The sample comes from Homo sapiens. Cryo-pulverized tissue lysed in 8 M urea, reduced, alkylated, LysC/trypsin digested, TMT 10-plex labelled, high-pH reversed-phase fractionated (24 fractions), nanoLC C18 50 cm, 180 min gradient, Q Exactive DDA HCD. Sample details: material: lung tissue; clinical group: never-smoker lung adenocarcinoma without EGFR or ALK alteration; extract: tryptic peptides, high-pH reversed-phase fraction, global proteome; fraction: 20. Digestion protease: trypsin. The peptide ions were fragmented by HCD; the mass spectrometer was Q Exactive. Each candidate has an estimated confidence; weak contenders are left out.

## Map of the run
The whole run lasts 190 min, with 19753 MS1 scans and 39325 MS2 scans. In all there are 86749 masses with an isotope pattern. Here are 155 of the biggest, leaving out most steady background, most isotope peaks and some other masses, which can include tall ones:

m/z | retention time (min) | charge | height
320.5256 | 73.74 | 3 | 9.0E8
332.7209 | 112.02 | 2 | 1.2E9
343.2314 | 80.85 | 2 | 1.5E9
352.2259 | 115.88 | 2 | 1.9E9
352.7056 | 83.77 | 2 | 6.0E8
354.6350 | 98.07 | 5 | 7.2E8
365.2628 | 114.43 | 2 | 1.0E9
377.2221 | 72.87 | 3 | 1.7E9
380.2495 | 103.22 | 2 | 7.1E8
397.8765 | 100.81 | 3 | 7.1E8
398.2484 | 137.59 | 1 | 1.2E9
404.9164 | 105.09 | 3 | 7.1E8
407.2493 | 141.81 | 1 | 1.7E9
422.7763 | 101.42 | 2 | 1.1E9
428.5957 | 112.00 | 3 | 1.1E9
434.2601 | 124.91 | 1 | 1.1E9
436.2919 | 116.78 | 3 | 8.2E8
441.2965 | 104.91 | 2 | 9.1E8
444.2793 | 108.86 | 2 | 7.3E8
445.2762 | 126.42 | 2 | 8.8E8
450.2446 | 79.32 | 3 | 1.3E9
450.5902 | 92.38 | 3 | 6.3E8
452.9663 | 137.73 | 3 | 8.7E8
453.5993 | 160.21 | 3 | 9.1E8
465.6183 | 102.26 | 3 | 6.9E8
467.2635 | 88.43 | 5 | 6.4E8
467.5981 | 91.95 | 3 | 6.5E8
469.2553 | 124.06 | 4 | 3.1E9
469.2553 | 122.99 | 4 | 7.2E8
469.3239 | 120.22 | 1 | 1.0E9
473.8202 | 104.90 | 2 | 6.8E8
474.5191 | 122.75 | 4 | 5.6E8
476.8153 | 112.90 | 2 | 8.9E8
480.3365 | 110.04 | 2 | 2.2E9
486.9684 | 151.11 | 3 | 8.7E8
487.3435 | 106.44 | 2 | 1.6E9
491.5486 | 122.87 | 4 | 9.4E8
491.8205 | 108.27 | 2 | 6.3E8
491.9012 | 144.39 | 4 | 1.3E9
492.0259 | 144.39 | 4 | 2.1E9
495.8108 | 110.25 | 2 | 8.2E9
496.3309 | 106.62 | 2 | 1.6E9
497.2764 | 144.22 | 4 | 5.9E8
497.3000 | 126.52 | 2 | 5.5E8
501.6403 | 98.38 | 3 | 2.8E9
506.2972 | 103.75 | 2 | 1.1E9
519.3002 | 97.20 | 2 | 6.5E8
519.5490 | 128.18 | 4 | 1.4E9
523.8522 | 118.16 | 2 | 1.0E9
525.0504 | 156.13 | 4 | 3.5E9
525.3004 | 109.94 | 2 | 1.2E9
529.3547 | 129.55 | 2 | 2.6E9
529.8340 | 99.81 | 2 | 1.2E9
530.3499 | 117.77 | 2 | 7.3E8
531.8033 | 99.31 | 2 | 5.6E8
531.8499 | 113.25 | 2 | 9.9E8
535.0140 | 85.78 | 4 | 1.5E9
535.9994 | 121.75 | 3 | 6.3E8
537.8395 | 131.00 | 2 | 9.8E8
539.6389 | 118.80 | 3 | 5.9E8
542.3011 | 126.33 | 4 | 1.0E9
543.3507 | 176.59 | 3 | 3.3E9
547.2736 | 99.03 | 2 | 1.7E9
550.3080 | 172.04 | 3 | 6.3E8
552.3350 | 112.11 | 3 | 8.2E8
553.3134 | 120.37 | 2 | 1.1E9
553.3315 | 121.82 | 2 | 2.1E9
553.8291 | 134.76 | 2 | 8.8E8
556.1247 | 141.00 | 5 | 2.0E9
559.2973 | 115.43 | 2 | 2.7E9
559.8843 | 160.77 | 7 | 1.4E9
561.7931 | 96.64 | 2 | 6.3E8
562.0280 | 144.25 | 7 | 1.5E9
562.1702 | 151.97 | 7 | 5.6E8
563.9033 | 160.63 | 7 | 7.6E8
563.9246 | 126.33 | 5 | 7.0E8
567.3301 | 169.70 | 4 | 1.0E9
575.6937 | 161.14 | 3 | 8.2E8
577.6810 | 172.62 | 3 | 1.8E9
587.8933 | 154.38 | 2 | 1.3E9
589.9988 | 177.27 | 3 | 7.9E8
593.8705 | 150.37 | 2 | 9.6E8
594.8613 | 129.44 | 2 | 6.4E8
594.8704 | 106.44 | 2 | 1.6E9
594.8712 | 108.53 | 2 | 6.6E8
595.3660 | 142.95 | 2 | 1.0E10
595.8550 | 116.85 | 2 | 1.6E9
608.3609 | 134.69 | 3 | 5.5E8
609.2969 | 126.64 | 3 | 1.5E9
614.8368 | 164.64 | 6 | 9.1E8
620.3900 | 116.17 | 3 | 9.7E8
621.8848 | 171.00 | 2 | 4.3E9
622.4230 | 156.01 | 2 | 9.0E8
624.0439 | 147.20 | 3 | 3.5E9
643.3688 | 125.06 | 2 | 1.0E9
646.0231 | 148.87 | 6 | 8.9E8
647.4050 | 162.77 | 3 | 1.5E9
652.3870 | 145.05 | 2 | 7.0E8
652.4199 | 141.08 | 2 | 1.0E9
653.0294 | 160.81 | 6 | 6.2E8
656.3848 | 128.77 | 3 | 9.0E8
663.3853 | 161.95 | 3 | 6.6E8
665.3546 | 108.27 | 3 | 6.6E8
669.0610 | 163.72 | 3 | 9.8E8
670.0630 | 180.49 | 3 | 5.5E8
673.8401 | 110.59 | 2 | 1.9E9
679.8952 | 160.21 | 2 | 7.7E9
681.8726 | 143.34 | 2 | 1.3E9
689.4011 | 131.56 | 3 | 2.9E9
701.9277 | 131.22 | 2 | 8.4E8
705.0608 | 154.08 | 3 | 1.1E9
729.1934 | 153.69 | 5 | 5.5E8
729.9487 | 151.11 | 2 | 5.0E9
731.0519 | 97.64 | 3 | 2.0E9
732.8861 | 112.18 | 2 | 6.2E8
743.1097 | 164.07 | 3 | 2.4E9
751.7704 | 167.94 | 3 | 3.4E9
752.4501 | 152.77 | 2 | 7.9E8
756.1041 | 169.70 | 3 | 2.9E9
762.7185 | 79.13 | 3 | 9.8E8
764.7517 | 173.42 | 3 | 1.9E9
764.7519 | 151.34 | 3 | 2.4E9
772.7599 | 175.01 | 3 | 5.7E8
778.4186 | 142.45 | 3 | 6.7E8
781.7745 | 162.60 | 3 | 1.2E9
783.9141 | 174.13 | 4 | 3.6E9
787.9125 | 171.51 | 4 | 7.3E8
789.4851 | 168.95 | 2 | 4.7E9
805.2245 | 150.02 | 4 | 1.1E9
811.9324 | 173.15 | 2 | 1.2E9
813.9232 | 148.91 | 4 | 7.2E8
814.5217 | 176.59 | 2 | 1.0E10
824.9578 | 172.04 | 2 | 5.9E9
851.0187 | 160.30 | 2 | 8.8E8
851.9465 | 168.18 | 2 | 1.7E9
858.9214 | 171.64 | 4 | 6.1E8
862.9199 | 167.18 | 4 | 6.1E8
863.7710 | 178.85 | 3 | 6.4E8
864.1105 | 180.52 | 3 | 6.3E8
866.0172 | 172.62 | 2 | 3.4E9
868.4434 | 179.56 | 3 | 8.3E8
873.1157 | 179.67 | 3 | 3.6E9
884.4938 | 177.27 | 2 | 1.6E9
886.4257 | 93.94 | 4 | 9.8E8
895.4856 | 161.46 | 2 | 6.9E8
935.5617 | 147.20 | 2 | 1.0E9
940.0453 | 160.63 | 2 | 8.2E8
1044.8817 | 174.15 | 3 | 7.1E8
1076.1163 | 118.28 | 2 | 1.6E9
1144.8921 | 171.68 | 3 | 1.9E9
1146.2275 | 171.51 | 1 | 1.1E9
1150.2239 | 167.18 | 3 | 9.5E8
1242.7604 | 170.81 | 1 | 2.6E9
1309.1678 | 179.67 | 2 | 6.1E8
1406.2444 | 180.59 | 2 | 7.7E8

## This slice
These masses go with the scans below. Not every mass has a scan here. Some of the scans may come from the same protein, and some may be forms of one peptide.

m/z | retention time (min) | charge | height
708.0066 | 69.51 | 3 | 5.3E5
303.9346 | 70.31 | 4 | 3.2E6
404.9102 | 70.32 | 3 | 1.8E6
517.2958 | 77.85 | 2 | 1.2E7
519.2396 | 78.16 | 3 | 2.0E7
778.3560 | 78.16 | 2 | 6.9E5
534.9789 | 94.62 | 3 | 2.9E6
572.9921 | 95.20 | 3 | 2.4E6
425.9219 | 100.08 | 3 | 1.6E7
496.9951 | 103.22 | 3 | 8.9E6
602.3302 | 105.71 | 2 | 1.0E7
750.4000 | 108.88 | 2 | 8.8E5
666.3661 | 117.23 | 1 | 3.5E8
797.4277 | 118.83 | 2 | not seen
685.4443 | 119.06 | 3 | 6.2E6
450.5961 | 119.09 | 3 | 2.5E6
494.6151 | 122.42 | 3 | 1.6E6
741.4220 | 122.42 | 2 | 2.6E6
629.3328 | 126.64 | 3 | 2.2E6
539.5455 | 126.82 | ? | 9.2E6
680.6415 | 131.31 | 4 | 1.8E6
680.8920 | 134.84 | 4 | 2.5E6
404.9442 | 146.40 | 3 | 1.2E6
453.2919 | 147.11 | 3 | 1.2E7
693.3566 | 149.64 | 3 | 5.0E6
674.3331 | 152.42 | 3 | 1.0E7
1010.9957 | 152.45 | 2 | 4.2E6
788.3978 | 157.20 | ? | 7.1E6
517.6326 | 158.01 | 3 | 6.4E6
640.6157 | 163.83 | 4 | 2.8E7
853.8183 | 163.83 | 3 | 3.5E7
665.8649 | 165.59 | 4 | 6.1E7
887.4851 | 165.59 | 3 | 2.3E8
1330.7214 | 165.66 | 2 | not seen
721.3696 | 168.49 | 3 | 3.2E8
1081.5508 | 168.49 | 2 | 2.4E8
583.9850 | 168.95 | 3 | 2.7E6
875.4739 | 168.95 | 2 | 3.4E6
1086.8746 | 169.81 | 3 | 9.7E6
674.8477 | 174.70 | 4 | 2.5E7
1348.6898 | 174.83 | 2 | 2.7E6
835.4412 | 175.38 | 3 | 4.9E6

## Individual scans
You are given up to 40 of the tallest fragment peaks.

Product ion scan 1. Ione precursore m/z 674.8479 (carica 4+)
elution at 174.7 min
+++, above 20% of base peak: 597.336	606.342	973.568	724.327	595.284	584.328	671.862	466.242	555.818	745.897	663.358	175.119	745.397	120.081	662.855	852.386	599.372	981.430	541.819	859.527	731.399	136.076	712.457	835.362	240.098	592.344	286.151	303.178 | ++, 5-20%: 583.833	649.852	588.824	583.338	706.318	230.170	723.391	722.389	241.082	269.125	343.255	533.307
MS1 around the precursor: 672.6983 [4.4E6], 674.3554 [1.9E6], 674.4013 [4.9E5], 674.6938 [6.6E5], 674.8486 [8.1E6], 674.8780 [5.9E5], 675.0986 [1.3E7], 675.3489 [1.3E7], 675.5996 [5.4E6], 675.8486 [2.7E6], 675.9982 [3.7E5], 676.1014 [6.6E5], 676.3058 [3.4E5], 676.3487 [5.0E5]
Candidate peptides:
1. [TMT6plex]-LQQLFNHTMFILEQEEYQR (confidence 0.99)
From: Myosin-9 (MYH9, P35579) (or a close relative)
Peak identities:
* 597.336 = b8-H2O^2
* 606.342 = b8^2
* 973.568 = b6
* 724.327 = y5
* 595.284 = y4
* 671.862 = b9^2
* 466.242 = y3
* 555.818 = b7^2
* 745.897 = b10^2+i
* 663.358 = b9-H2O^2+i
* 175.119 = y1
* 745.397 = b10^2
* 120.081 = Imm-F
* 662.855 = b9-H2O^2
* 852.386 = y6
* 599.372 = b3
* 981.430 = y7
* 859.527 = b5
* 136.076 = Imm-Y
* 712.457 = b4
* 835.362 = y6-NH3
* 286.151 = y2-NH3
* 303.178 = y2
* 706.318 = y5-H2O
* 230.170 = tag ion
* 343.255 = b1

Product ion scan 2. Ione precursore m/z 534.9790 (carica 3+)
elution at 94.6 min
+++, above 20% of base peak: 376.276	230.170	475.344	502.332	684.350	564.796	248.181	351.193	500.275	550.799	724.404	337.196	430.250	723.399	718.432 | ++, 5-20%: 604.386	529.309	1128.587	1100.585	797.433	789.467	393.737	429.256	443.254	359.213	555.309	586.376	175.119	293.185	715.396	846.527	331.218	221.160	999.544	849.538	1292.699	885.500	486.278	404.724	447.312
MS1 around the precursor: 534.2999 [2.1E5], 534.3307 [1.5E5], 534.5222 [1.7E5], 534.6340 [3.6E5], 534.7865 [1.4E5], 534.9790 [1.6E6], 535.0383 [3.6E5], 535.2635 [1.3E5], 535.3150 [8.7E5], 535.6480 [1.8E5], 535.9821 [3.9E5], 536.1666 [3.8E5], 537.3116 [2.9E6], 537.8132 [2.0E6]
Candidate peptides:
1. [TMT6plex]-ERGELANEVK[TMT6plex] (confidence 0.99)
From: Myosin-9 (MYH9, P35579)
Peak identities:
* 376.276 = y1
* 230.170 = tag ion
* 475.344 = y2
* 684.350 = b4-NH3
* 564.796 = b8^2
* 351.193 = b4^2
* 500.275 = b7^2
* 718.432 = y4
* 604.386 = y3
* 529.309 = precursor-NH3^3
* 1128.587 = b8
* 1100.585 = a8
* 797.433 = b5-NH3
* 789.467 = y5
* 443.254 = b6^2
* 359.213 = b1
* 555.309 = b3-NH3
* 586.376 = y3-H2O
* 331.218 = a1
* 999.544 = b7
* 885.500 = b6

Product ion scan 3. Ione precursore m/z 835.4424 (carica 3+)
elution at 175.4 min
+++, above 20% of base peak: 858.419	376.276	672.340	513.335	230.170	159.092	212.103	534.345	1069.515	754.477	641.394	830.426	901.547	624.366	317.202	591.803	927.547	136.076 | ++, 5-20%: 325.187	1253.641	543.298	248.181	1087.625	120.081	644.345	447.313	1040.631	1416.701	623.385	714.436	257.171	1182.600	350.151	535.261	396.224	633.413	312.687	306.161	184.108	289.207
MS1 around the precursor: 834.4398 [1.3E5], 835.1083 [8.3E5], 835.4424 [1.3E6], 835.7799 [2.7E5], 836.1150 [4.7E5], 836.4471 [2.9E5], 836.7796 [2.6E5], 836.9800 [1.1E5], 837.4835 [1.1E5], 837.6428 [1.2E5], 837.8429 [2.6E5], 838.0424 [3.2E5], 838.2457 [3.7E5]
Candidate peptides:
1. [TMT6plex]-SPEEWPNLAYWFIQHK[TMT6plex] at M+1 (confidence 0.99)
From: AMP deaminase 3 (AMPD3, Q01432)
Peak identities:
* 858.419 = b5
* 376.276 = y1
* 672.340 = b4
* 513.335 = y2
* 230.170 = tag ion
* 159.092 = Imm-W
* 212.103 = int(PN)
* 1069.515 = b7
* 754.477 = y4
* 641.394 = y3
* 830.426 = a5
* 901.547 = y5
* 624.366 = y3-NH3
* 317.202 = b1
* 136.076 = Imm-Y
* 325.187 = int(PNL)
* 1253.641 = b9
* 543.298 = b3
* 1087.625 = y6
* 120.081 = Imm-F
* 644.345 = a4
* 1416.701 = b10
* 623.385 = y3-H2O
* 257.171 = y2^2
* 1182.600 = b8
* 350.151 = int(YW)
* 396.224 = int(PNLA)
* 312.687 = y3-NH3^2
* 184.108 = int(PN-CO)
* 289.207 = a1

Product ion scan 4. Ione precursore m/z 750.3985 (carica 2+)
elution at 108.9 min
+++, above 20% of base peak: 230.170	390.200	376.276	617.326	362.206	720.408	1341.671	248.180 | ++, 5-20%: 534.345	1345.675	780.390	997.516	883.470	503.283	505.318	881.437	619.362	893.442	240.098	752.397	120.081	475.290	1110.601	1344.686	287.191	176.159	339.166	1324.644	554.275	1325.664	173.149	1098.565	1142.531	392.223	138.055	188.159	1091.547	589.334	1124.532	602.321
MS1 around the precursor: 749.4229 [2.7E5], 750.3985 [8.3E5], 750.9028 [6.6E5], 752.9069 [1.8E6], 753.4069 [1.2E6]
Candidate peptides:
1. [TMT6plex]-C[Carbamidomethyl]INYTNEK[TMT6plex] (confidence 0.99)
From: Myosin-9 (MYH9, P35579) (or a close relative)
Peak identities:
* 230.170 = tag ion
* 390.200 = b1
* 376.276 = y1
* 617.326 = b3
* 362.206 = a1
* 720.408 = y4
* 780.390 = b4
* 997.516 = y6
* 883.470 = y5
* 503.283 = b2
* 505.318 = y2
* 881.437 = b5
* 619.362 = y3
* 752.397 = a4
* 475.290 = a2
* 1110.601 = y7
* 589.334 = a3
* 1124.532 = b7

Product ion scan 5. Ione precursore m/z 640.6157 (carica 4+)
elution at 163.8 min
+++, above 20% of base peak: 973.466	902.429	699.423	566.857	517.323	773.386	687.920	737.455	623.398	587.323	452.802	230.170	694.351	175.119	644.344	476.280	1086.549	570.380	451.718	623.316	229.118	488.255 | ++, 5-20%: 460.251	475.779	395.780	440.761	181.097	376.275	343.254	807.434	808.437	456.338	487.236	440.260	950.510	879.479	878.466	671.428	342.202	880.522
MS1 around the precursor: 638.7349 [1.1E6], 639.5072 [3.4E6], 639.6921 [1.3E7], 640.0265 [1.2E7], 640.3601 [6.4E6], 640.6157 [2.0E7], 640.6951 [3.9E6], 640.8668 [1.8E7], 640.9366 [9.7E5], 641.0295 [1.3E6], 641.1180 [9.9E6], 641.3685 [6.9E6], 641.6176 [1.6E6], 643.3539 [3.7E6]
Candidate peptides:
1. [TMT6plex]-EEVGEEAIVELVENGK[TMT6plex]K[TMT6plex] (confidence 0.99)
From: Myosin-9 (MYH9, P35579)
Peak identities:
* 973.466 = b7
* 902.429 = b6
* 566.857 = y6^2
* 517.323 = y5^2
* 773.386 = b5
* 687.920 = y8^2
* 737.455 = y9^2
* 623.398 = y7^2
* 587.323 = b3
* 452.802 = y4^2
* 230.170 = tag ion
* 644.344 = b4
* 1086.549 = b8
* 229.118 = int(EV)
* 488.255 = b2
* 395.780 = y3^2
* 376.275 = y1
* 342.202 = int(IVE)
Probably mixed in: [TMT6plex]-IINEPTAAAIAYGLDR, 3+, precursor 639.69. Ions: y1 175.119, b2 456.338, y4 460.251, b3 570.380, y5 623.316, y6 694.351, b4 699.423, y7 807.434, y8 878.466

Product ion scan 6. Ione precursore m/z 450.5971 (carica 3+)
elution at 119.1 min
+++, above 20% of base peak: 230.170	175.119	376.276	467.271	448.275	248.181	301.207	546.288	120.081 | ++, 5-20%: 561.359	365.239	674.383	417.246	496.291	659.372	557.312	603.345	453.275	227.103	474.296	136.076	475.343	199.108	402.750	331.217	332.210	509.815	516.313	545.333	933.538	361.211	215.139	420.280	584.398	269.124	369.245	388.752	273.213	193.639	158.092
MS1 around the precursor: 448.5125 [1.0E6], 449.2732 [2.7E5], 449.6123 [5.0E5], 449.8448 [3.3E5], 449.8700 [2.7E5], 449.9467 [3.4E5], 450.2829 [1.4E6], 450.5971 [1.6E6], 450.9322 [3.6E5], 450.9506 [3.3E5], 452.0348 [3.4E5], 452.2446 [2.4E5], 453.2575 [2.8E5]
Candidate peptides:
1. [TMT6plex]-RFSALELER (confidence 0.99)
From: Chondroitin sulfate glucuronyltransferase (CHPF2, Q9P2E5)
Peak identities:
* 230.170 = tag ion
* 175.119 = y1
* 467.271 = b6^2
* 546.288 = y4
* 120.081 = Imm-F
* 674.383 = b4-NH3
* 417.246 = y3
* 659.372 = y5
* 603.345 = b3-NH3
* 402.750 = b5^2
* 516.313 = b2-NH3
* 933.538 = b6
* 193.639 = b1^2
* 158.092 = y1-NH3

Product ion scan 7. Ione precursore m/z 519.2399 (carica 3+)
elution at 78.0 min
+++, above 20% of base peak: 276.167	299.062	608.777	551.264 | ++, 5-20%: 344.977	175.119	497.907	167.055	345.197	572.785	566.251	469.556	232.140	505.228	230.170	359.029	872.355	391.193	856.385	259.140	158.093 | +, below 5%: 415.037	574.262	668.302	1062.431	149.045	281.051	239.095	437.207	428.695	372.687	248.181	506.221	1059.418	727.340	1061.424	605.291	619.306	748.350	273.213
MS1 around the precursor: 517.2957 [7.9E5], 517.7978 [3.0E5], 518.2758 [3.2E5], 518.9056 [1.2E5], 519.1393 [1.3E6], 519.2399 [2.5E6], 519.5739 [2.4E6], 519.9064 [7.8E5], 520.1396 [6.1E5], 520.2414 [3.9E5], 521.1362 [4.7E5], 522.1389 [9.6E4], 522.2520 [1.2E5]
Candidate peptides:
1. [TMT6plex]-DC[Carbamidomethyl]M[Oxidation]RELDDTR (confidence 0.99)
From: Myosin-9 (MYH9, P35579)
Peak identities:
* 276.167 = y2
* 175.119 = y1
* 497.907 = precursor-CH4SO^3
* 345.197 = b1
* 505.228 = b2
* 230.170 = tag ion
* 391.193 = y3
* 259.140 = y2-NH3
* 158.093 = y1-NH3
* 574.262 = b7-H2O^2
* 506.221 = y4
* 619.306 = y5
* 748.350 = y6

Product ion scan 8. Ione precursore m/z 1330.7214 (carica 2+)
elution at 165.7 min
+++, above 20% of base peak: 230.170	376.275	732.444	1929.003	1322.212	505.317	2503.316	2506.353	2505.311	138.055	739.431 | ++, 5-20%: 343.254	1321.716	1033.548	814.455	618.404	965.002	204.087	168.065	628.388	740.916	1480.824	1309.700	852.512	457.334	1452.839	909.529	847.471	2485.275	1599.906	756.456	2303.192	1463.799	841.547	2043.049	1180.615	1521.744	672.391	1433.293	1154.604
Candidate peptides:
1. [TMT6plex]-LREQLGPVTQEFWDNLEK[TMT6plex] (confidence 0.99)
From: Apolipoprotein A-I (APOA1, P02647)
Peak identities:
* 230.170 = tag ion
* 376.275 = y1
* 732.444 = y4
* 1929.003 = b14
* 1322.212 = precursor-NH3^2
* 505.317 = y2
* 739.431 = b4-NH3
* 343.254 = b1
* 1321.716 = precursor-H2O^2
* 1033.548 = y6
* 814.455 = b12^2
* 618.404 = y3
* 965.002 = b14^2
* 740.916 = b11^2
* 1480.824 = b11
* 852.512 = b5-NH3
* 1452.839 = a11
* 909.529 = b6-NH3
* 847.471 = y5
* 756.456 = b4
* 1463.799 = b11-NH3
* 2043.049 = b15
* 1180.615 = y7
* 1521.744 = y10-NH3

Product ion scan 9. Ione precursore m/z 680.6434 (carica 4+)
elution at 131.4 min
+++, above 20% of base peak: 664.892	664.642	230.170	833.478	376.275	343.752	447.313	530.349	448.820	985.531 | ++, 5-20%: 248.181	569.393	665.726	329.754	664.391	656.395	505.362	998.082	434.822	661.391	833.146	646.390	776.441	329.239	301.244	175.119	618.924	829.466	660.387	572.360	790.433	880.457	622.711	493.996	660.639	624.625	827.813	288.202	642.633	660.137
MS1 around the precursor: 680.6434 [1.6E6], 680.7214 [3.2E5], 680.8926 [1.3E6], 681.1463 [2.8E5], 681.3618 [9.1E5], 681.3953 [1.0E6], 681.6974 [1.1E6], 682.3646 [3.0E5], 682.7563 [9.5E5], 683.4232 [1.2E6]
Candidate peptides:
1. [TMT6plex]-VK[TMT6plex]PLLQVSRQEEEM[Oxidation]MAK[TMT6plex] (confidence 0.55)
2. [TMT6plex]-VK[TMT6plex]PLLQVSRQEEEMM[Oxidation]AK[TMT6plex] (confidence 0.45)
The peaks do not settle the modification site.
From: Myosin-9 (MYH9, P35579)
Peak identities, taking the likeliest candidate:
* 664.892 = precursor-CH4SO^4+i
* 664.642 = precursor-CH4SO^4
* 230.170 = tag ion
* 376.275 = y1
* 343.752 = b2^2
* 447.313 = y2
* 448.820 = b4^2
* 569.393 = b6^2
* 665.726 = b13^3
* 505.362 = b5^2
* 998.082 = b13^2
* 661.391 = y4-CH4SO
* 329.239 = b1
* 301.244 = a1
* 618.924 = b7^2
* 790.433 = y5-CH4SO
* 622.711 = b12^3
* 493.996 = b9^3

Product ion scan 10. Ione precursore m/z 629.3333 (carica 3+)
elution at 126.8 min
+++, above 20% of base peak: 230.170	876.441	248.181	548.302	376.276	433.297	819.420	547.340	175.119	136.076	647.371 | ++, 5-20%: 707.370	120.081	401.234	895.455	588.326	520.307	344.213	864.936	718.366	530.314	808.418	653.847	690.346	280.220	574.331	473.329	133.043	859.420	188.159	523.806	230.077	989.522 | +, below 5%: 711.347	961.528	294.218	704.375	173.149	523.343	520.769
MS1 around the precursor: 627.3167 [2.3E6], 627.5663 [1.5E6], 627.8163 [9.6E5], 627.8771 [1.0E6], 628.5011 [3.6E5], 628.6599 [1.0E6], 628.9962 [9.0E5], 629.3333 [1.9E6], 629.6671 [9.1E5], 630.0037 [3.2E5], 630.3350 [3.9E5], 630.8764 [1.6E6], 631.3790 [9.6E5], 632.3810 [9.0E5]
Candidate peptides:
1. [TMT6plex]-K[TMT6plex]W[Oxidation]QEEMELYR (confidence 0.40)
2. something unlisted (confidence 0.60)
From: Apolipoprotein A-I (APOA1, P02647), if the peptide is right
Peak identities:
* 230.170 = tag ion
* 175.119 = y1
* 136.076 = Imm-Y
* 588.326 = b5^2
* 718.366 = b7^2
* 653.847 = b6^2
* 523.806 = b4^2
* 711.347 = y5
* 294.218 = b1^2

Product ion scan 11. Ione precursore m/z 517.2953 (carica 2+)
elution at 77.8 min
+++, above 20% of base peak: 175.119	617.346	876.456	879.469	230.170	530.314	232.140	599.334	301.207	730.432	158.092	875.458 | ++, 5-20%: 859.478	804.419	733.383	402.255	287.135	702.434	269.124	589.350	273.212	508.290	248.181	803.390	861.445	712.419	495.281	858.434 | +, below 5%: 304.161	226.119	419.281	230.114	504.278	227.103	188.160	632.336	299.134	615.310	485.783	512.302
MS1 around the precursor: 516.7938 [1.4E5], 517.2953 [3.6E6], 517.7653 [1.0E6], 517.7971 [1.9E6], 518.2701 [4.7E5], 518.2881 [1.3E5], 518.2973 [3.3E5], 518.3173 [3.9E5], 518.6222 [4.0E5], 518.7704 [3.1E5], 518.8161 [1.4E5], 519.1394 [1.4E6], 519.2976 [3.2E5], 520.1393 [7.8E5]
Candidate peptides:
1. [TMT6plex]-ATQSIER (confidence 0.99)
From: Vesicle transport through interaction with t-SNAREs homolog 1B (VTI1B, Q9UEU0)
Peak identities:
* 175.119 = y1
* 617.346 = b4
* 230.170 = tag ion
* 530.314 = b3
* 599.334 = b4-H2O
* 301.207 = b1
* 730.432 = b5
* 158.092 = y1-NH3
* 859.478 = b6
* 733.383 = y6
* 402.255 = b2
* 287.135 = y2-NH3
* 702.434 = a5
* 589.350 = a4
* 273.212 = a1
* 508.290 = precursor-H2O^2
* 712.419 = b5-H2O
* 304.161 = y2
* 230.114 = int(TQ)
* 504.278 = y4
* 632.336 = y5
* 615.310 = y5-NH3
* 512.302 = b3-H2O

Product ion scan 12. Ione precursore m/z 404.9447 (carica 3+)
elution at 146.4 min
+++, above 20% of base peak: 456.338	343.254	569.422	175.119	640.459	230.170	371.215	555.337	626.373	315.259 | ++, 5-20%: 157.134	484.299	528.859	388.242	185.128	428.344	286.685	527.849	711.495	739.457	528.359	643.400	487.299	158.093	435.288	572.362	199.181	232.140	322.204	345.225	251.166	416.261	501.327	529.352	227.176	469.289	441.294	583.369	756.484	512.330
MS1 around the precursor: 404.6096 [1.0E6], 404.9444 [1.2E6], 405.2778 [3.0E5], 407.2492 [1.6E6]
Candidate peptides:
1. [TMT6plex]-LLLAALGRR at M+1 (confidence 0.99)
From: DNA-directed RNA polymerase II subunit RPB2 (POLR2B, P30876)
Peak identities:
* 456.338 = b2
* 343.254 = b1
* 569.422 = b3
* 175.119 = y1
* 640.459 = b4
* 230.170 = tag ion
* 371.215 = y3-NH3
* 555.337 = y5-NH3
* 626.373 = y6-NH3
* 315.259 = a1
* 157.134 = int(LA-CO)
* 484.299 = y4-NH3
* 388.242 = y3
* 185.128 = int(LA)
* 428.344 = a2
* 286.685 = y5^2
* 711.495 = b5
* 739.457 = y7-NH3
* 643.400 = y6
* 158.093 = y1-NH3
* 435.288 = y8^2
* 572.362 = y5
* 199.181 = int(LL-CO)
* 322.204 = y6^2
* 251.166 = y4^2
* 501.327 = y4
* 227.176 = int(LL)
* 756.484 = y7

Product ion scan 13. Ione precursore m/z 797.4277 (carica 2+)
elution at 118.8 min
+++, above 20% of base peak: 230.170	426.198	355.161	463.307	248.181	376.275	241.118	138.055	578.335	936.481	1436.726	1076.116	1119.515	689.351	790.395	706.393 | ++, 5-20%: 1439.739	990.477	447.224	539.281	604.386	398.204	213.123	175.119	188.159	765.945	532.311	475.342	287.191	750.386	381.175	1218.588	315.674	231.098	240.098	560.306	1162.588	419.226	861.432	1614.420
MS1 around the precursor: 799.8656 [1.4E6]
Candidate peptides:
1. [TMT6plex]-GC[Carbamidomethyl]LETAEEVK[TMT6plex] (confidence 0.99)
From: Myosin-9 (MYH9, P35579)
Peak identities:
* 230.170 = tag ion
* 376.275 = y1
* 1119.515 = b8
* 689.351 = b4
* 790.395 = b5
* 990.477 = b7
* 447.224 = b2
* 604.386 = y3
* 532.311 = a3
* 475.342 = y2
* 287.191 = b1
* 1218.588 = b9
* 560.306 = b3
* 419.226 = a2
* 861.432 = b6

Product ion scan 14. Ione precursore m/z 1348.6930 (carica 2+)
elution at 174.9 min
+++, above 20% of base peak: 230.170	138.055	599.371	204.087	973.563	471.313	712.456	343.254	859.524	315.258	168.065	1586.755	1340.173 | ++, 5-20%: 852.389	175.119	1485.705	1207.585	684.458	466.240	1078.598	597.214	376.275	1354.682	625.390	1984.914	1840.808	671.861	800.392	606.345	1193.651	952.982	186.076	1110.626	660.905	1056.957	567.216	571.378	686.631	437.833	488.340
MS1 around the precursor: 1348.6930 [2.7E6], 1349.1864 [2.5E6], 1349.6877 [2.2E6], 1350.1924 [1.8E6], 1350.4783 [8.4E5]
Same neutral mass as scan 1, in a different charge state and at about the same time. Recurring here: scan 1's b3, b4, b5, b6, b9^2, y1, y3 and y6.
Candidate peptides:
1. [TMT6plex]-LQQLFNHTMFILEQEEYQR (confidence 0.99)
From: Myosin-9 (MYH9, P35579) (or a close relative)
Peak identities:
* 230.170 = tag ion
* 599.371 = b3
* 973.563 = b6
* 471.313 = b2
* 712.456 = b4
* 343.254 = b1
* 859.524 = b5
* 315.258 = a1
* 1586.755 = y12
* 1340.173 = precursor-NH3^2
* 852.389 = y6
* 175.119 = y1
* 1485.705 = y11
* 684.458 = a4
* 466.240 = y3
* 1984.914 = y15
* 671.861 = b9^2
* 1110.626 = b7
* 571.378 = a3

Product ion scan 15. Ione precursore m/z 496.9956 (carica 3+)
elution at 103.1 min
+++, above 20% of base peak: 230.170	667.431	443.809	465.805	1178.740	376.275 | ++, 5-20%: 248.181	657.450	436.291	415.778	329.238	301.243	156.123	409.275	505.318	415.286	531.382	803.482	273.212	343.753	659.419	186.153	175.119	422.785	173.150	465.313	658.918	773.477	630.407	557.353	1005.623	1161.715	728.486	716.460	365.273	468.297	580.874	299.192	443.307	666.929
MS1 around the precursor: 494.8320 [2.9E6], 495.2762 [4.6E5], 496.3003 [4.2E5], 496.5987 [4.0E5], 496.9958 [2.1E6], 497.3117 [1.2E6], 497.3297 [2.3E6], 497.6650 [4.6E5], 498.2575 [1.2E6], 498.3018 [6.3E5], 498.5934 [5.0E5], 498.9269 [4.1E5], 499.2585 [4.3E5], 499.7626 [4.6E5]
Candidate peptides:
1. [TMT6plex]-VK[TMT6plex]ANLEK[TMT6plex] (confidence 0.99)
From: Myosin-9 (MYH9, P35579)
Peak identities:
* 230.170 = tag ion
* 376.275 = y1
* 436.291 = b4^2
* 329.238 = b1
* 301.243 = a1
* 505.318 = y2
* 803.482 = y5
* 343.753 = b2^2
* 557.353 = b6^2
* 580.874 = y6^2

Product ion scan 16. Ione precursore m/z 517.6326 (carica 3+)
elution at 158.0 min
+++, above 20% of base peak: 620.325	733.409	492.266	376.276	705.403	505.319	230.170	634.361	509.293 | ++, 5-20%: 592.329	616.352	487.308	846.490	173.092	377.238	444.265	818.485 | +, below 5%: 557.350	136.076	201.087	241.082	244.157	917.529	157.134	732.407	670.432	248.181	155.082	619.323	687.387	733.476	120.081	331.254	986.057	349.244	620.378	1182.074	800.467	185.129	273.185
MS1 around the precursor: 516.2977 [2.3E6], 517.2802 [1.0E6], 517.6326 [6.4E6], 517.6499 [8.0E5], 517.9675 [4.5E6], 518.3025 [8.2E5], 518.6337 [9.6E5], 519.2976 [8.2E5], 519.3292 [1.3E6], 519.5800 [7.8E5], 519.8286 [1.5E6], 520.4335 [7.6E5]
Candidate peptides:
1. [TMT6plex]-FDQLLAEEK[TMT6plex] (confidence 0.99)
From: Myosin-9 (MYH9, P35579) (or a close relative)
Peak identities:
* 620.325 = b3
* 733.409 = b4
* 492.266 = b2
* 376.276 = y1
* 705.403 = y4
* 505.319 = y2
* 230.170 = tag ion
* 634.361 = y3
* 592.329 = a3
* 616.352 = y3-H2O
* 487.308 = y2-H2O
* 846.490 = b5
* 173.092 = int(AE-CO)
* 377.238 = b1
* 818.485 = y5
* 201.087 = int(AE)
* 244.157 = y2-H2O^2
* 917.529 = b6
* 157.134 = int(LA-CO)
* 687.387 = y4-H2O
* 120.081 = Imm-F
* 349.244 = a1
* 800.467 = y5-H2O
* 185.129 = int(LA)

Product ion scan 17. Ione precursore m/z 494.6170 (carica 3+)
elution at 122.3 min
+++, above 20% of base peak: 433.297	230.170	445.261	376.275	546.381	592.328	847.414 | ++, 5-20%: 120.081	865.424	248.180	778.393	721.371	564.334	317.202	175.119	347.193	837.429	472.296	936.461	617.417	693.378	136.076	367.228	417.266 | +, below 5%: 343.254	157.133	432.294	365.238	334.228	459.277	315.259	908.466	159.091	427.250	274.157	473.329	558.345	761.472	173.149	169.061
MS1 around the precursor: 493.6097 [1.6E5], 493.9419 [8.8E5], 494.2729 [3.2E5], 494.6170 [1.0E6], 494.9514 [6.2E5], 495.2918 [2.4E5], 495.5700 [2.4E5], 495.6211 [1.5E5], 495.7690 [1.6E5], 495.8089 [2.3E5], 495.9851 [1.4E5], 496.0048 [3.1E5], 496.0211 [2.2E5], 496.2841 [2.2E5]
Candidate peptides:
1. [TMT6plex]-SQFEGSALGK[TMT6plex] (confidence 0.99)
From: Apolipoprotein A-I (APOA1, P02647)
Peak identities:
* 433.297 = y2
* 230.170 = tag ion
* 445.261 = b2
* 376.275 = y1
* 546.381 = y3
* 592.328 = b3
* 847.414 = b6-H2O
* 120.081 = Imm-F
* 865.424 = b6
* 778.393 = b5
* 721.371 = b4
* 564.334 = a3
* 317.202 = b1
* 837.429 = a6
* 936.461 = b7
* 617.417 = y4
* 693.378 = a4
* 417.266 = a2
* 908.466 = a7
* 427.250 = b2-H2O
* 761.472 = y6

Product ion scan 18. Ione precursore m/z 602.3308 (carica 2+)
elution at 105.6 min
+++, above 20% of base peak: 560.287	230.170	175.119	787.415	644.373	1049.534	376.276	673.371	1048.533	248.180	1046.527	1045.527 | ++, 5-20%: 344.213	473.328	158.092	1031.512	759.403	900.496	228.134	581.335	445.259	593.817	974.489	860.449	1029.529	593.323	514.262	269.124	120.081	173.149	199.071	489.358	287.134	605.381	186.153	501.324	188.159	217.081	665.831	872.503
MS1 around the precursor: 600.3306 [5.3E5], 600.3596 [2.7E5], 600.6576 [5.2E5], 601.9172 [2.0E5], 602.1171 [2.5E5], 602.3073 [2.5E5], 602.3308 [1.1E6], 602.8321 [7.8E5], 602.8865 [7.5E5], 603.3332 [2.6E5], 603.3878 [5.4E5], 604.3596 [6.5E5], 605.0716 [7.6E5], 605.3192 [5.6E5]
Candidate peptides:
1. [TMT6plex]-NTDLNLER (confidence 0.99)
From: Myosin-9 (MYH9, P35579)
Peak identities:
* 560.287 = b3
* 230.170 = tag ion
* 175.119 = y1
* 787.415 = b5
* 644.373 = y5
* 673.371 = b4
* 344.213 = b1
* 158.092 = y1-NH3
* 759.403 = y6
* 900.496 = b6
* 228.134 = int(LN)
* 445.259 = b2
* 593.817 = precursor-NH3^2
* 860.449 = y7
* 593.323 = precursor-H2O^2
* 514.262 = y4-NH3
* 199.071 = int(TD-H2O)
* 287.134 = y2-NH3
* 217.081 = int(TD)
* 872.503 = a6

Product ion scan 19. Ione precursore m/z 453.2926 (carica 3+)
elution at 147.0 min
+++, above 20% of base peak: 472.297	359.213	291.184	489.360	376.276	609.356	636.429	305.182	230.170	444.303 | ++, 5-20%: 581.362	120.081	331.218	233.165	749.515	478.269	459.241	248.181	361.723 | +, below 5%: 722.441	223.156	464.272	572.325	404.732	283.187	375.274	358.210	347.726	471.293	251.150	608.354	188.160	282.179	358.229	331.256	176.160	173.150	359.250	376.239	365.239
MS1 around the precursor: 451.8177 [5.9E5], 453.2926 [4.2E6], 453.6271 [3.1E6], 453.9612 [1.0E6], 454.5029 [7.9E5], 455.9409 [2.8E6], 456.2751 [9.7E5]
Candidate peptides:
1. [TMT6plex]-ELHLFLK[TMT6plex] (confidence 0.99)
From: AMP deaminase 3 (AMPD3, Q01432)
Peak identities:
* 472.297 = b2
* 359.213 = b1
* 489.360 = y2
* 376.276 = y1
* 609.356 = b3
* 636.429 = y3
* 305.182 = b3^2
* 230.170 = tag ion
* 444.303 = a2
* 581.362 = a3
* 120.081 = Imm-F
* 331.218 = a1
* 749.515 = y4
* 361.723 = b4^2
* 722.441 = b4
* 223.156 = int(LH-CO)
* 251.150 = int(LH)
* 359.250 = y1-NH3

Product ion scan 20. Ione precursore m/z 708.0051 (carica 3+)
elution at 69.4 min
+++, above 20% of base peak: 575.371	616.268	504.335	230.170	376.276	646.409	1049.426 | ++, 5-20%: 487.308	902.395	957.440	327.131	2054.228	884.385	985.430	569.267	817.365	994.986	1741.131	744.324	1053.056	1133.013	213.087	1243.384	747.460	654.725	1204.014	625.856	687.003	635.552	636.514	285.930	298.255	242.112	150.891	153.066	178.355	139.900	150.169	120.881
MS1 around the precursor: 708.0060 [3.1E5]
Candidate peptides:
1. ERNTDQASM[Oxidation]PDNTAAQK[TMT6plex] (confidence 0.98)
From: Myosin-9 (MYH9, P35579) (or a close relative)
Peak identities:
* 575.371 = y3
* 616.268 = b5
* 504.335 = y2
* 230.170 = tag ion
* 376.276 = y1
* 646.409 = y4
* 1049.426 = b9
* 487.308 = y2-NH3
* 902.395 = b8
* 327.131 = int(PDN)
* 884.385 = b8-H2O
* 985.430 = b9-CH4SO
* 744.324 = b6
* 213.087 = int(PD)
* 747.460 = y5

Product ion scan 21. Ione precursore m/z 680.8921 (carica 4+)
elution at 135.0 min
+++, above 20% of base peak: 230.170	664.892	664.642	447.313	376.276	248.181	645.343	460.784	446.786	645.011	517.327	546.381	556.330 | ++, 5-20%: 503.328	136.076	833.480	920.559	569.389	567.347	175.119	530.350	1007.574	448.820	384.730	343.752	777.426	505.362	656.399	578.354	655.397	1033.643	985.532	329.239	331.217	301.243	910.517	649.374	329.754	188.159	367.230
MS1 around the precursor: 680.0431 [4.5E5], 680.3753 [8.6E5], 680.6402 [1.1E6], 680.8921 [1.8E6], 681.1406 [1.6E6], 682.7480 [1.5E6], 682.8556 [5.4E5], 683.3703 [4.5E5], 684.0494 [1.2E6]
Candidate peptides:
1. [TMT6plex]-VK[TMT6plex]PLLQVSRQEEEM[Oxidation]MAK[TMT6plex] at M+1 (confidence 0.95)
From: Myosin-9 (MYH9, P35579)
Peak identities:
* 230.170 = tag ion
* 664.892 = precursor-CH4SO^4+i
* 664.642 = precursor-CH4SO^4
* 447.313 = y2
* 376.276 = y1
* 569.389 = b6^2
* 448.820 = b4^2
* 343.752 = b2^2
* 505.362 = b5^2
* 578.354 = y3
* 329.239 = b1
* 301.243 = a1

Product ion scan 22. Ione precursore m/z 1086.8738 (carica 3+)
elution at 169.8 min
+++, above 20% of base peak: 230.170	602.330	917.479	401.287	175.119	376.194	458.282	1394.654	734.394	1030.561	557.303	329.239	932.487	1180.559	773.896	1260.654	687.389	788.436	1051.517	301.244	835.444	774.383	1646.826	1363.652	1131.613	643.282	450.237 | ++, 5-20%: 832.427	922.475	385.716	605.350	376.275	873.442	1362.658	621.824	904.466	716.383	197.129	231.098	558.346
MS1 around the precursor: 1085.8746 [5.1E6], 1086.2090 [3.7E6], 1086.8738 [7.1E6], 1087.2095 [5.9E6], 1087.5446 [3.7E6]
Candidate peptides:
1. [TMT6plex]-VEFETSEEVDVTPTFDTMGLREDLLR at M+1 (confidence 0.99)
From: Eukaryotic initiation factor 4A-III (EIF4A3, P38919)
Peak identities:
* 230.170 = tag ion
* 602.330 = y10^2
* 401.287 = y3
* 175.119 = y1
* 458.282 = b2
* 1394.654 = b10
* 734.394 = b4
* 329.239 = b1
* 932.487 = y16^2
* 1180.559 = b8
* 1051.517 = b7
* 301.244 = a1
* 835.444 = b5
* 1646.826 = y14-NH3
* 832.427 = y14^2
* 922.475 = b6
* 605.350 = b3
* 1362.658 = b22-H2O^2
* 904.466 = b6-H2O
* 716.383 = b4-H2O
* 231.098 = int(ET)

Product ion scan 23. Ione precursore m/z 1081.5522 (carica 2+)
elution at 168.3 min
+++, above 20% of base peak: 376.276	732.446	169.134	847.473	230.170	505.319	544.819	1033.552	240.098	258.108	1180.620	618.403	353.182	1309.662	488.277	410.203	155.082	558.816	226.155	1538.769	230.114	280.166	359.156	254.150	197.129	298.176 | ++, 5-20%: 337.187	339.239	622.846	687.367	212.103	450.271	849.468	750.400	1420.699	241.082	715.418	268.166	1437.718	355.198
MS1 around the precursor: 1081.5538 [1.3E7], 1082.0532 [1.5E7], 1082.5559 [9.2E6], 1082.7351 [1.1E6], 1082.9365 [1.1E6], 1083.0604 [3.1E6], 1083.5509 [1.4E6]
Relative to scan 8, the neutral mass is about 498.34 Da lighter. The peaks in common include that scan's y1, y2, y3, y4, y5, y6 and y7.
Candidate peptides:
1. EQLGPVTQEFWDNLEK[TMT6plex] (confidence 0.99)
From: Apolipoprotein A-I (APOA1, P02647)
Peak identities:
* 376.276 = y1
* 732.446 = y4
* 169.134 = int(PV-CO)
* 847.473 = y5
* 230.170 = tag ion
* 505.319 = y2
* 1033.552 = y6
* 240.098 = b2-H2O
* 258.108 = b2
* 1180.620 = y7
* 618.403 = y3
* 353.182 = b3-H2O
* 1309.662 = y8
* 410.203 = b4-H2O
* 155.082 = int(GP)
* 1538.769 = y10
* 230.114 = a2
* 280.166 = int(PVT-H2O)
* 359.156 = int(TQE)
* 254.150 = int(GPV)
* 197.129 = int(PV)
* 298.176 = int(PVT)
* 1420.699 = y9-NH3
* 241.082 = b2-NH3
* 715.418 = y4-NH3
* 268.166 = int(LGP)
* 1437.718 = y9
* 355.198 = int(GPVT)

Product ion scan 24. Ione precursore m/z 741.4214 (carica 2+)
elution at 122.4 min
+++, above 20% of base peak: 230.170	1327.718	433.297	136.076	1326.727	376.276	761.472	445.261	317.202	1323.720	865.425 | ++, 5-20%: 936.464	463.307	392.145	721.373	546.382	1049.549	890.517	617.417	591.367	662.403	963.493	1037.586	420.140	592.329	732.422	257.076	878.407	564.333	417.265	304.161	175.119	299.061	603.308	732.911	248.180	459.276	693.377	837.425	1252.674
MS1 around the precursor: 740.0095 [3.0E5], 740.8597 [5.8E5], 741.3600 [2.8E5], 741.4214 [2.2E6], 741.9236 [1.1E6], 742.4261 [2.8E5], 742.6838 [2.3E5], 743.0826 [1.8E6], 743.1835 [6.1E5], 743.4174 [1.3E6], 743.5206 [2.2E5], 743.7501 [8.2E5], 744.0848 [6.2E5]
The same neutral mass as scan 17, in a different charge state and at about the same time. Recurring here: that scan's b4, b6, b7, y1, y2, y3, y4 and y6.
Candidate peptides:
1. [TMT6plex]-SQFEGSALGK[TMT6plex] (confidence 0.99)
From: Apolipoprotein A-I (APOA1, P02647)
Peak identities:
* 230.170 = tag ion
* 433.297 = y2
* 376.276 = y1
* 761.472 = y6
* 445.261 = b2
* 317.202 = b1
* 865.425 = b6
* 936.464 = b7
* 721.373 = b4
* 546.382 = y3
* 1049.549 = b8
* 890.517 = y7
* 617.417 = y4
* 1037.586 = y8
* 592.329 = b3
* 732.422 = precursor-H2O^2
* 564.333 = a3
* 417.265 = a2
* 732.911 = precursor-NH3^2
* 693.377 = a4
* 837.425 = a6

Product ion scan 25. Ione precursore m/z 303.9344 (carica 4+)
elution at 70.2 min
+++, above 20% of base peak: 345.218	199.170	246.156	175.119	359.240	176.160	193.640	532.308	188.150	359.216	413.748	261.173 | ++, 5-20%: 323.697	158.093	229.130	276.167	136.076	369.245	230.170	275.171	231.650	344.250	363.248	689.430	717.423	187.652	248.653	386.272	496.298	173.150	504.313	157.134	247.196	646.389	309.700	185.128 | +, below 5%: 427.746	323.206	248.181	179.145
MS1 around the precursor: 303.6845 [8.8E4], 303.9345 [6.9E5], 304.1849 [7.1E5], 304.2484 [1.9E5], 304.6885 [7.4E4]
Candidate peptides:
1. [TMT6plex]-RYPAHLAR (confidence 0.99)
From: dCTP pyrophosphatase 1 (DCTPP1, Q9H773)
Peak identities:
* 246.156 = y2
* 175.119 = y1
* 359.240 = y3
* 193.640 = b1^2
* 532.308 = b2-NH3
* 359.216 = b4^2
* 323.697 = b3^2
* 158.093 = y1-NH3
* 229.130 = y2-NH3
* 136.076 = Imm-Y
* 230.170 = tag ion
* 275.171 = b2^2
* 689.430 = a4
* 717.423 = b4
* 248.653 = y4^2
* 386.272 = b1
* 496.298 = y4
* 157.134 = int(LA-CO)
* 646.389 = b3
* 185.128 = int(LA)
* 427.746 = b5^2

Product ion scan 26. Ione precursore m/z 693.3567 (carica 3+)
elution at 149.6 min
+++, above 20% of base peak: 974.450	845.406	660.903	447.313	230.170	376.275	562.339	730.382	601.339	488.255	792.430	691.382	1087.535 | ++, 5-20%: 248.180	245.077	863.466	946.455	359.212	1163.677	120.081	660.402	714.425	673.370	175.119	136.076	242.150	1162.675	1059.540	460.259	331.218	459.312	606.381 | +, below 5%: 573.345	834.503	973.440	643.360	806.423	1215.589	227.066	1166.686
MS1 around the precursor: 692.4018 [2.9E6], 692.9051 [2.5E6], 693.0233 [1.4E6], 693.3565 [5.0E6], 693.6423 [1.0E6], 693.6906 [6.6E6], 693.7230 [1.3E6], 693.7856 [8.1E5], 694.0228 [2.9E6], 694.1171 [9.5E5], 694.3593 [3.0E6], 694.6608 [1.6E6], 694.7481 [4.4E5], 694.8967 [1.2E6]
Candidate peptides:
1. [TMT6plex]-EELEDELQATEDAK[TMT6plex] (confidence 0.99)
From: Myosin-9 (MYH9, P35579) (or a close relative)
Peak identities:
* 974.450 = b6
* 845.406 = b5
* 447.313 = y2
* 230.170 = tag ion
* 376.275 = y1
* 562.339 = y3
* 730.382 = b4
* 601.339 = b3
* 488.255 = b2
* 792.430 = y5
* 691.382 = y4
* 1087.535 = b7
* 245.077 = int(ED)
* 863.466 = y6
* 946.455 = a6
* 359.212 = b1
* 673.370 = y4-H2O
* 242.150 = int(LQ)
* 1059.540 = a7
* 460.259 = a2
* 331.218 = a1
* 573.345 = a3
* 1215.589 = b8
* 227.066 = int(ED-H2O)

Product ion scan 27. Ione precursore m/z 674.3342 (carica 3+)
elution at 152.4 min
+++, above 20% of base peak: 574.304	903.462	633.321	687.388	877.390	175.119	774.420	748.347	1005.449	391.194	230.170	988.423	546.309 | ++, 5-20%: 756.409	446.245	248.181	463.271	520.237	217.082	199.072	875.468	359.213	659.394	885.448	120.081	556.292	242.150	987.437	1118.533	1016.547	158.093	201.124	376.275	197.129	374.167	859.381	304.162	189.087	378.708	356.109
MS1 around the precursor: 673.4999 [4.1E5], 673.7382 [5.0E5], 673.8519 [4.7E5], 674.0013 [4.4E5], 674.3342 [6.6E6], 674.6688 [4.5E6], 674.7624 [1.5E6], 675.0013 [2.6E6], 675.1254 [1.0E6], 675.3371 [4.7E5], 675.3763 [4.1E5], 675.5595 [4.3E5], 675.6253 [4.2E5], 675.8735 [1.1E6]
Candidate peptides:
1. [TMT6plex]-ESQISELQEDLESER (confidence 0.99)
From: Myosin-9 (MYH9, P35579)
Peak identities:
* 574.304 = b3
* 903.462 = b6
* 633.321 = y5
* 687.388 = b4
* 877.390 = y7
* 175.119 = y1
* 774.420 = b5
* 748.347 = y6
* 1005.449 = y8
* 391.194 = y3
* 230.170 = tag ion
* 988.423 = y8-NH3
* 546.309 = a3
* 756.409 = b5-H2O
* 446.245 = b2
* 520.237 = y4
* 217.082 = int(SE)
* 199.072 = int(SE-H2O)
* 875.468 = a6
* 359.213 = b1
* 659.394 = a4
* 885.448 = b6-H2O
* 556.292 = b3-H2O
* 242.150 = int(QI)
* 987.437 = y8-H2O
* 1118.533 = y9
* 1016.547 = b7
* 158.093 = y1-NH3
* 201.124 = int(IS)
* 374.167 = y3-NH3
* 859.381 = y7-H2O
* 304.162 = y2
* 189.087 = int(SE-CO)

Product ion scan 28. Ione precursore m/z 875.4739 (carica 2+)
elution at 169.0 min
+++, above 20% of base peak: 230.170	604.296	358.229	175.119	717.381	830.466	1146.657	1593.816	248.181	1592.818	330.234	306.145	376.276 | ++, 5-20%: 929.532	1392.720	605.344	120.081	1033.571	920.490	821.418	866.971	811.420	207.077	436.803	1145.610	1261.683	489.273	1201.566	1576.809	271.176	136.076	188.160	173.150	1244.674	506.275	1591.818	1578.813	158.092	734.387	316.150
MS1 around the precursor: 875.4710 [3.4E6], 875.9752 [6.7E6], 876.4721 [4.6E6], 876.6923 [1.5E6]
Candidate peptides:
1. [TMT6plex]-QMDIIVSEVSMIR (confidence 0.99)
From: DNA-directed RNA polymerase II subunit RPB2 (POLR2B, P30876)
Peak identities:
* 230.170 = tag ion
* 604.296 = b3
* 358.229 = b1
* 175.119 = y1
* 717.381 = b4
* 830.466 = b5
* 1146.657 = y10
* 330.234 = a1
* 929.532 = b6
* 1392.720 = y12
* 605.344 = y5
* 1033.571 = y9
* 920.490 = y8
* 821.418 = y7
* 866.971 = precursor-NH3^2
* 1145.610 = b8
* 1261.683 = y11
* 489.273 = b2
* 271.176 = y2-NH3
* 1244.674 = b9
* 506.275 = y4
* 158.092 = y1-NH3
* 734.387 = y6
* 316.150 = int(VSE)

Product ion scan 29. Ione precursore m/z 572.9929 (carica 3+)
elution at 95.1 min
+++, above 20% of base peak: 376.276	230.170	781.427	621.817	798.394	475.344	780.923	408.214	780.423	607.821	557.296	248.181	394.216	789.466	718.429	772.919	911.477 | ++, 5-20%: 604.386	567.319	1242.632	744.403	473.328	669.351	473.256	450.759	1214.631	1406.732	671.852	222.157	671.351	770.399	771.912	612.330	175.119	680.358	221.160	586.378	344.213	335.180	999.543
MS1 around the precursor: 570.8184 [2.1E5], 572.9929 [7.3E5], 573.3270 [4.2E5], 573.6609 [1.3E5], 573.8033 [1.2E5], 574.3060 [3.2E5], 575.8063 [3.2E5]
Compared with scan 2, this peptide measures about 114.04 Da heavier. Shared peaks include that scan's y1, y2, y3, y4 and y5. Moved by the same mass, divided by the ion's charge: scan 2's b1 to 473.256 (b2 here), b4^2 to 408.214 (b5^2 here), b6 to 999.543 (b7 here), b7^2 to 557.296 (b8^2 here), b8 to 1242.632 (b9 here).
Candidate peptides:
1. [TMT6plex]-NERGELANEVK[TMT6plex] (confidence 0.99)
From: Myosin-9 (MYH9, P35579)
Peak identities:
* 376.276 = y1
* 230.170 = tag ion
* 621.817 = b9^2
* 798.394 = b5-NH3
* 475.344 = y2
* 408.214 = b5^2
* 557.296 = b8^2
* 789.466 = y5
* 718.429 = y4
* 911.477 = b6-NH3
* 604.386 = y3
* 567.319 = precursor-NH3^3
* 1242.632 = b9
* 669.351 = b4-NH3
* 473.256 = b2
* 1214.631 = a9
* 671.852 = b10^2+i
* 671.351 = b10^2
* 612.330 = b3-NH3
* 586.378 = y3-H2O
* 344.213 = b1
* 335.180 = b4-NH3^2
* 999.543 = b7

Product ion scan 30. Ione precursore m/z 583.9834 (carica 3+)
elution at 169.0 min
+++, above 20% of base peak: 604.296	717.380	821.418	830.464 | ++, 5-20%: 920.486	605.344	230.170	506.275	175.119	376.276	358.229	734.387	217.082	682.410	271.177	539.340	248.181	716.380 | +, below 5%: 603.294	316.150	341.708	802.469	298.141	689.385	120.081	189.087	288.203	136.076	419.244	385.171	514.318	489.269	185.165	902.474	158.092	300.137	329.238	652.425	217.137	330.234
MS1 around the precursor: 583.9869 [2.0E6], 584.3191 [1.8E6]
Same neutral mass as scan 28, in a different charge state and at about the same time. Shared peaks include that scan's b4, b5, y1, y4, y5, y6, y7 and y8.
Candidate peptides:
1. [TMT6plex]-QMDIIVSEVSMIR (confidence 0.99)
From: DNA-directed RNA polymerase II subunit RPB2 (POLR2B, P30876)
Peak identities:
* 604.296 = b3
* 717.380 = b4
* 821.418 = y7
* 830.464 = b5
* 920.486 = y8
* 605.344 = y5
* 230.170 = tag ion
* 506.275 = y4
* 175.119 = y1
* 358.229 = b1
* 734.387 = y6
* 217.082 = int(SE)
* 271.177 = y2-NH3
* 716.380 = y6-H2O
* 316.150 = int(VSE)
* 802.469 = a5
* 298.141 = int(VSE-H2O)
* 689.385 = a4
* 189.087 = int(SE-CO)
* 288.203 = y2
* 419.244 = y3
* 489.269 = b2
* 902.474 = y8-H2O
* 158.092 = y1-NH3
* 330.234 = a1

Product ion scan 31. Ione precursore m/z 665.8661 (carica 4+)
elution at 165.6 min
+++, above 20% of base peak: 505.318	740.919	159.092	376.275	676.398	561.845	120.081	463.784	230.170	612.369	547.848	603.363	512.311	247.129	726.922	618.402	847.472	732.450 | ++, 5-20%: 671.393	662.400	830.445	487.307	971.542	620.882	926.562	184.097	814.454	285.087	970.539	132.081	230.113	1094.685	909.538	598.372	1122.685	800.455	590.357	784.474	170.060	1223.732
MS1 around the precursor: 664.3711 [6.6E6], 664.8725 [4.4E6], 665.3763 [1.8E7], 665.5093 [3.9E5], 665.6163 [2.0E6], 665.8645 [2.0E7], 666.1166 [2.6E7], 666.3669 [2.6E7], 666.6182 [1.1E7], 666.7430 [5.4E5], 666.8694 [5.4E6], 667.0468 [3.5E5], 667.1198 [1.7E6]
The same neutral mass as scan 8, at another charge and at about the same time. The peaks in common include that scan's b11^2, b12^2, y1, y2, y3, y4 and y5.
Candidate peptides:
1. [TMT6plex]-LREQLGPVTQEFWDNLEK[TMT6plex] (confidence 0.99)
From: Apolipoprotein A-I (APOA1, P02647)
Peak identities:
* 505.318 = y2
* 740.919 = b11^2
* 159.092 = Imm-W
* 376.275 = y1
* 676.398 = b10^2
* 561.845 = b8^2
* 120.081 = Imm-F
* 463.784 = b6^2
* 230.170 = tag ion
* 612.369 = b9^2
* 603.363 = b9-H2O^2
* 512.311 = b7^2
* 618.402 = y3
* 847.472 = y5
* 732.450 = y4
* 830.445 = y5-NH3
* 487.307 = y2-H2O
* 926.562 = b6
* 814.454 = b12^2
* 230.113 = int(TQ)
* 1094.685 = a8
* 909.538 = b6-NH3
* 1122.685 = b8
* 1223.732 = b9

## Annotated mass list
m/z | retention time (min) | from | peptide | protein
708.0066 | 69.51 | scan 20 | ERNTDQASM[Oxidation]PDNTAAQK[TMT6plex] | MYH9 (or a close relative)
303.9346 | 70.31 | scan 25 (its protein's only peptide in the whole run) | [TMT6plex]-RYPAHLAR | DCTPP1 (rests on one peptide)
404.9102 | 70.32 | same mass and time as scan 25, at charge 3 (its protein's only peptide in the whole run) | [TMT6plex]-RYPAHLAR | DCTPP1 (rests on one peptide)
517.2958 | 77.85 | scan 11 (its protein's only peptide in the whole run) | [TMT6plex]-ATQSIER | VTI1B (rests on one peptide)
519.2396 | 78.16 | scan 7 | [TMT6plex]-DC[Carbamidomethyl]M[Oxidation]RELDDTR | MYH9
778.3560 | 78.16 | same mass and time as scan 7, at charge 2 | [TMT6plex]-DC[Carbamidomethyl]M[Oxidation]RELDDTR | MYH9
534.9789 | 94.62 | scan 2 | [TMT6plex]-ERGELANEVK[TMT6plex] | MYH9
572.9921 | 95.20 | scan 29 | [TMT6plex]-NERGELANEVK[TMT6plex] | MYH9
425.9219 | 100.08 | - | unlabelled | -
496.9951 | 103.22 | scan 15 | [TMT6plex]-VK[TMT6plex]ANLEK[TMT6plex] | MYH9
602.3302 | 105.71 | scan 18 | [TMT6plex]-NTDLNLER | MYH9
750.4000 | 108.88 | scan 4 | [TMT6plex]-C[Carbamidomethyl]INYTNEK[TMT6plex] | MYH9 (or a close relative)
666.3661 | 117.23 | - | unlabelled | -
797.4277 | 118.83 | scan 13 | [TMT6plex]-GC[Carbamidomethyl]LETAEEVK[TMT6plex] | MYH9
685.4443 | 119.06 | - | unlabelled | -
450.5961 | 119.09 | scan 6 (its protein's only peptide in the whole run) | [TMT6plex]-RFSALELER | CHPF2 (rests on one peptide)
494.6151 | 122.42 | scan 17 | [TMT6plex]-SQFEGSALGK[TMT6plex] | APOA1
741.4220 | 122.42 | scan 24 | [TMT6plex]-SQFEGSALGK[TMT6plex] | APOA1
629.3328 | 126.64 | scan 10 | [TMT6plex]-K[TMT6plex]W[Oxidation]QEEMELYR (only a guess) | APOA1, if the peptide is right
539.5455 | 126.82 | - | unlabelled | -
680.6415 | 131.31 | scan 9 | [TMT6plex]-VK[TMT6plex]PLLQVSRQEEEM[Oxidation]MAK[TMT6plex] (site uncertain) | MYH9
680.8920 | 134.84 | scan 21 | [TMT6plex]-VK[TMT6plex]PLLQVSRQEEEM[Oxidation]MAK[TMT6plex] at M+1 | MYH9
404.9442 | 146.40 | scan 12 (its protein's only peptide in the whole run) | [TMT6plex]-LLLAALGRR at M+1 | POLR2B (rests on one peptide)
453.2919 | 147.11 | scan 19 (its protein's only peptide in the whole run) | [TMT6plex]-ELHLFLK[TMT6plex] | AMPD3 (rests on one peptide)
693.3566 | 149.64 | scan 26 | [TMT6plex]-EELEDELQATEDAK[TMT6plex] | MYH9 (or a close relative)
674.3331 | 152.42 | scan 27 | [TMT6plex]-ESQISELQEDLESER | MYH9
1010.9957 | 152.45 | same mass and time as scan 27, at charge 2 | [TMT6plex]-ESQISELQEDLESER | MYH9
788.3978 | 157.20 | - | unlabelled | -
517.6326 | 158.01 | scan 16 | [TMT6plex]-FDQLLAEEK[TMT6plex] | MYH9 (or a close relative)
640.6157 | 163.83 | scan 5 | [TMT6plex]-EEVGEEAIVELVENGK[TMT6plex]K[TMT6plex] | MYH9
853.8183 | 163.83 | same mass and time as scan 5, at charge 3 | [TMT6plex]-EEVGEEAIVELVENGK[TMT6plex]K[TMT6plex] | MYH9
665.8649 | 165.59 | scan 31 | [TMT6plex]-LREQLGPVTQEFWDNLEK[TMT6plex] | APOA1
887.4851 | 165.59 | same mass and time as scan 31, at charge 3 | [TMT6plex]-LREQLGPVTQEFWDNLEK[TMT6plex] | APOA1
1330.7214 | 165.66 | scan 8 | [TMT6plex]-LREQLGPVTQEFWDNLEK[TMT6plex] | APOA1
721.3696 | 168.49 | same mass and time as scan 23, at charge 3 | EQLGPVTQEFWDNLEK[TMT6plex] | APOA1
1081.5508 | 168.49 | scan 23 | EQLGPVTQEFWDNLEK[TMT6plex] | APOA1
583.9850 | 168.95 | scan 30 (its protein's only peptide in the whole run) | [TMT6plex]-QMDIIVSEVSMIR | POLR2B (rests on one peptide)
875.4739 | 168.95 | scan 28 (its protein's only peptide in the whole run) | [TMT6plex]-QMDIIVSEVSMIR | POLR2B (rests on one peptide)
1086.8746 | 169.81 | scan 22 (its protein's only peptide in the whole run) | [TMT6plex]-VEFETSEEVDVTPTFDTMGLREDLLR at M+1 | EIF4A3 (rests on one peptide)
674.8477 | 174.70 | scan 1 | [TMT6plex]-LQQLFNHTMFILEQEEYQR | MYH9 (or a close relative)
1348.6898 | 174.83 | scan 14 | [TMT6plex]-LQQLFNHTMFILEQEEYQR | MYH9 (or a close relative)
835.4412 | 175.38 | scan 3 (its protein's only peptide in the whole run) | [TMT6plex]-SPEEWPNLAYWFIQHK[TMT6plex] at M+1 | AMPD3 (rests on one peptide)

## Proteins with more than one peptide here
- Scans 1, 2, 4, 5, 7, 9, 13, 14, 15, 16, 18, 20, 21, 26, 27 and 29: 14 peptides of Myosin-9 (MYH9, P35579). These scans cover residues 48-64, 357-373, 468-494, 834-850, 1110-1124, 1211-1217, 1224-1234, 1378-1387, 1446-1454, 1542-1555, 1649-1658 and 1763-1770 of its 1960 residues. 5 of the peptides could also come from a close relative.
- Scans 3 and 19: 2 peptides of AMP deaminase 3 (AMPD3, Q01432). These scans cover residues 446-461 and 512-518 of its 767 residues.
- Scans 8, 17, 23, 24 and 31: 3 peptides of Apolipoprotein A-I (APOA1, P02647). These scans cover residues 55-64 and 84-101 of its 267 residues. Scan 10 may belong here too.
- Scans 12, 28 and 30: 2 peptides of DNA-directed RNA polymerase II subunit RPB2 (POLR2B, P30876). These scans cover residues 372-380 and 593-605 of its 1174 residues.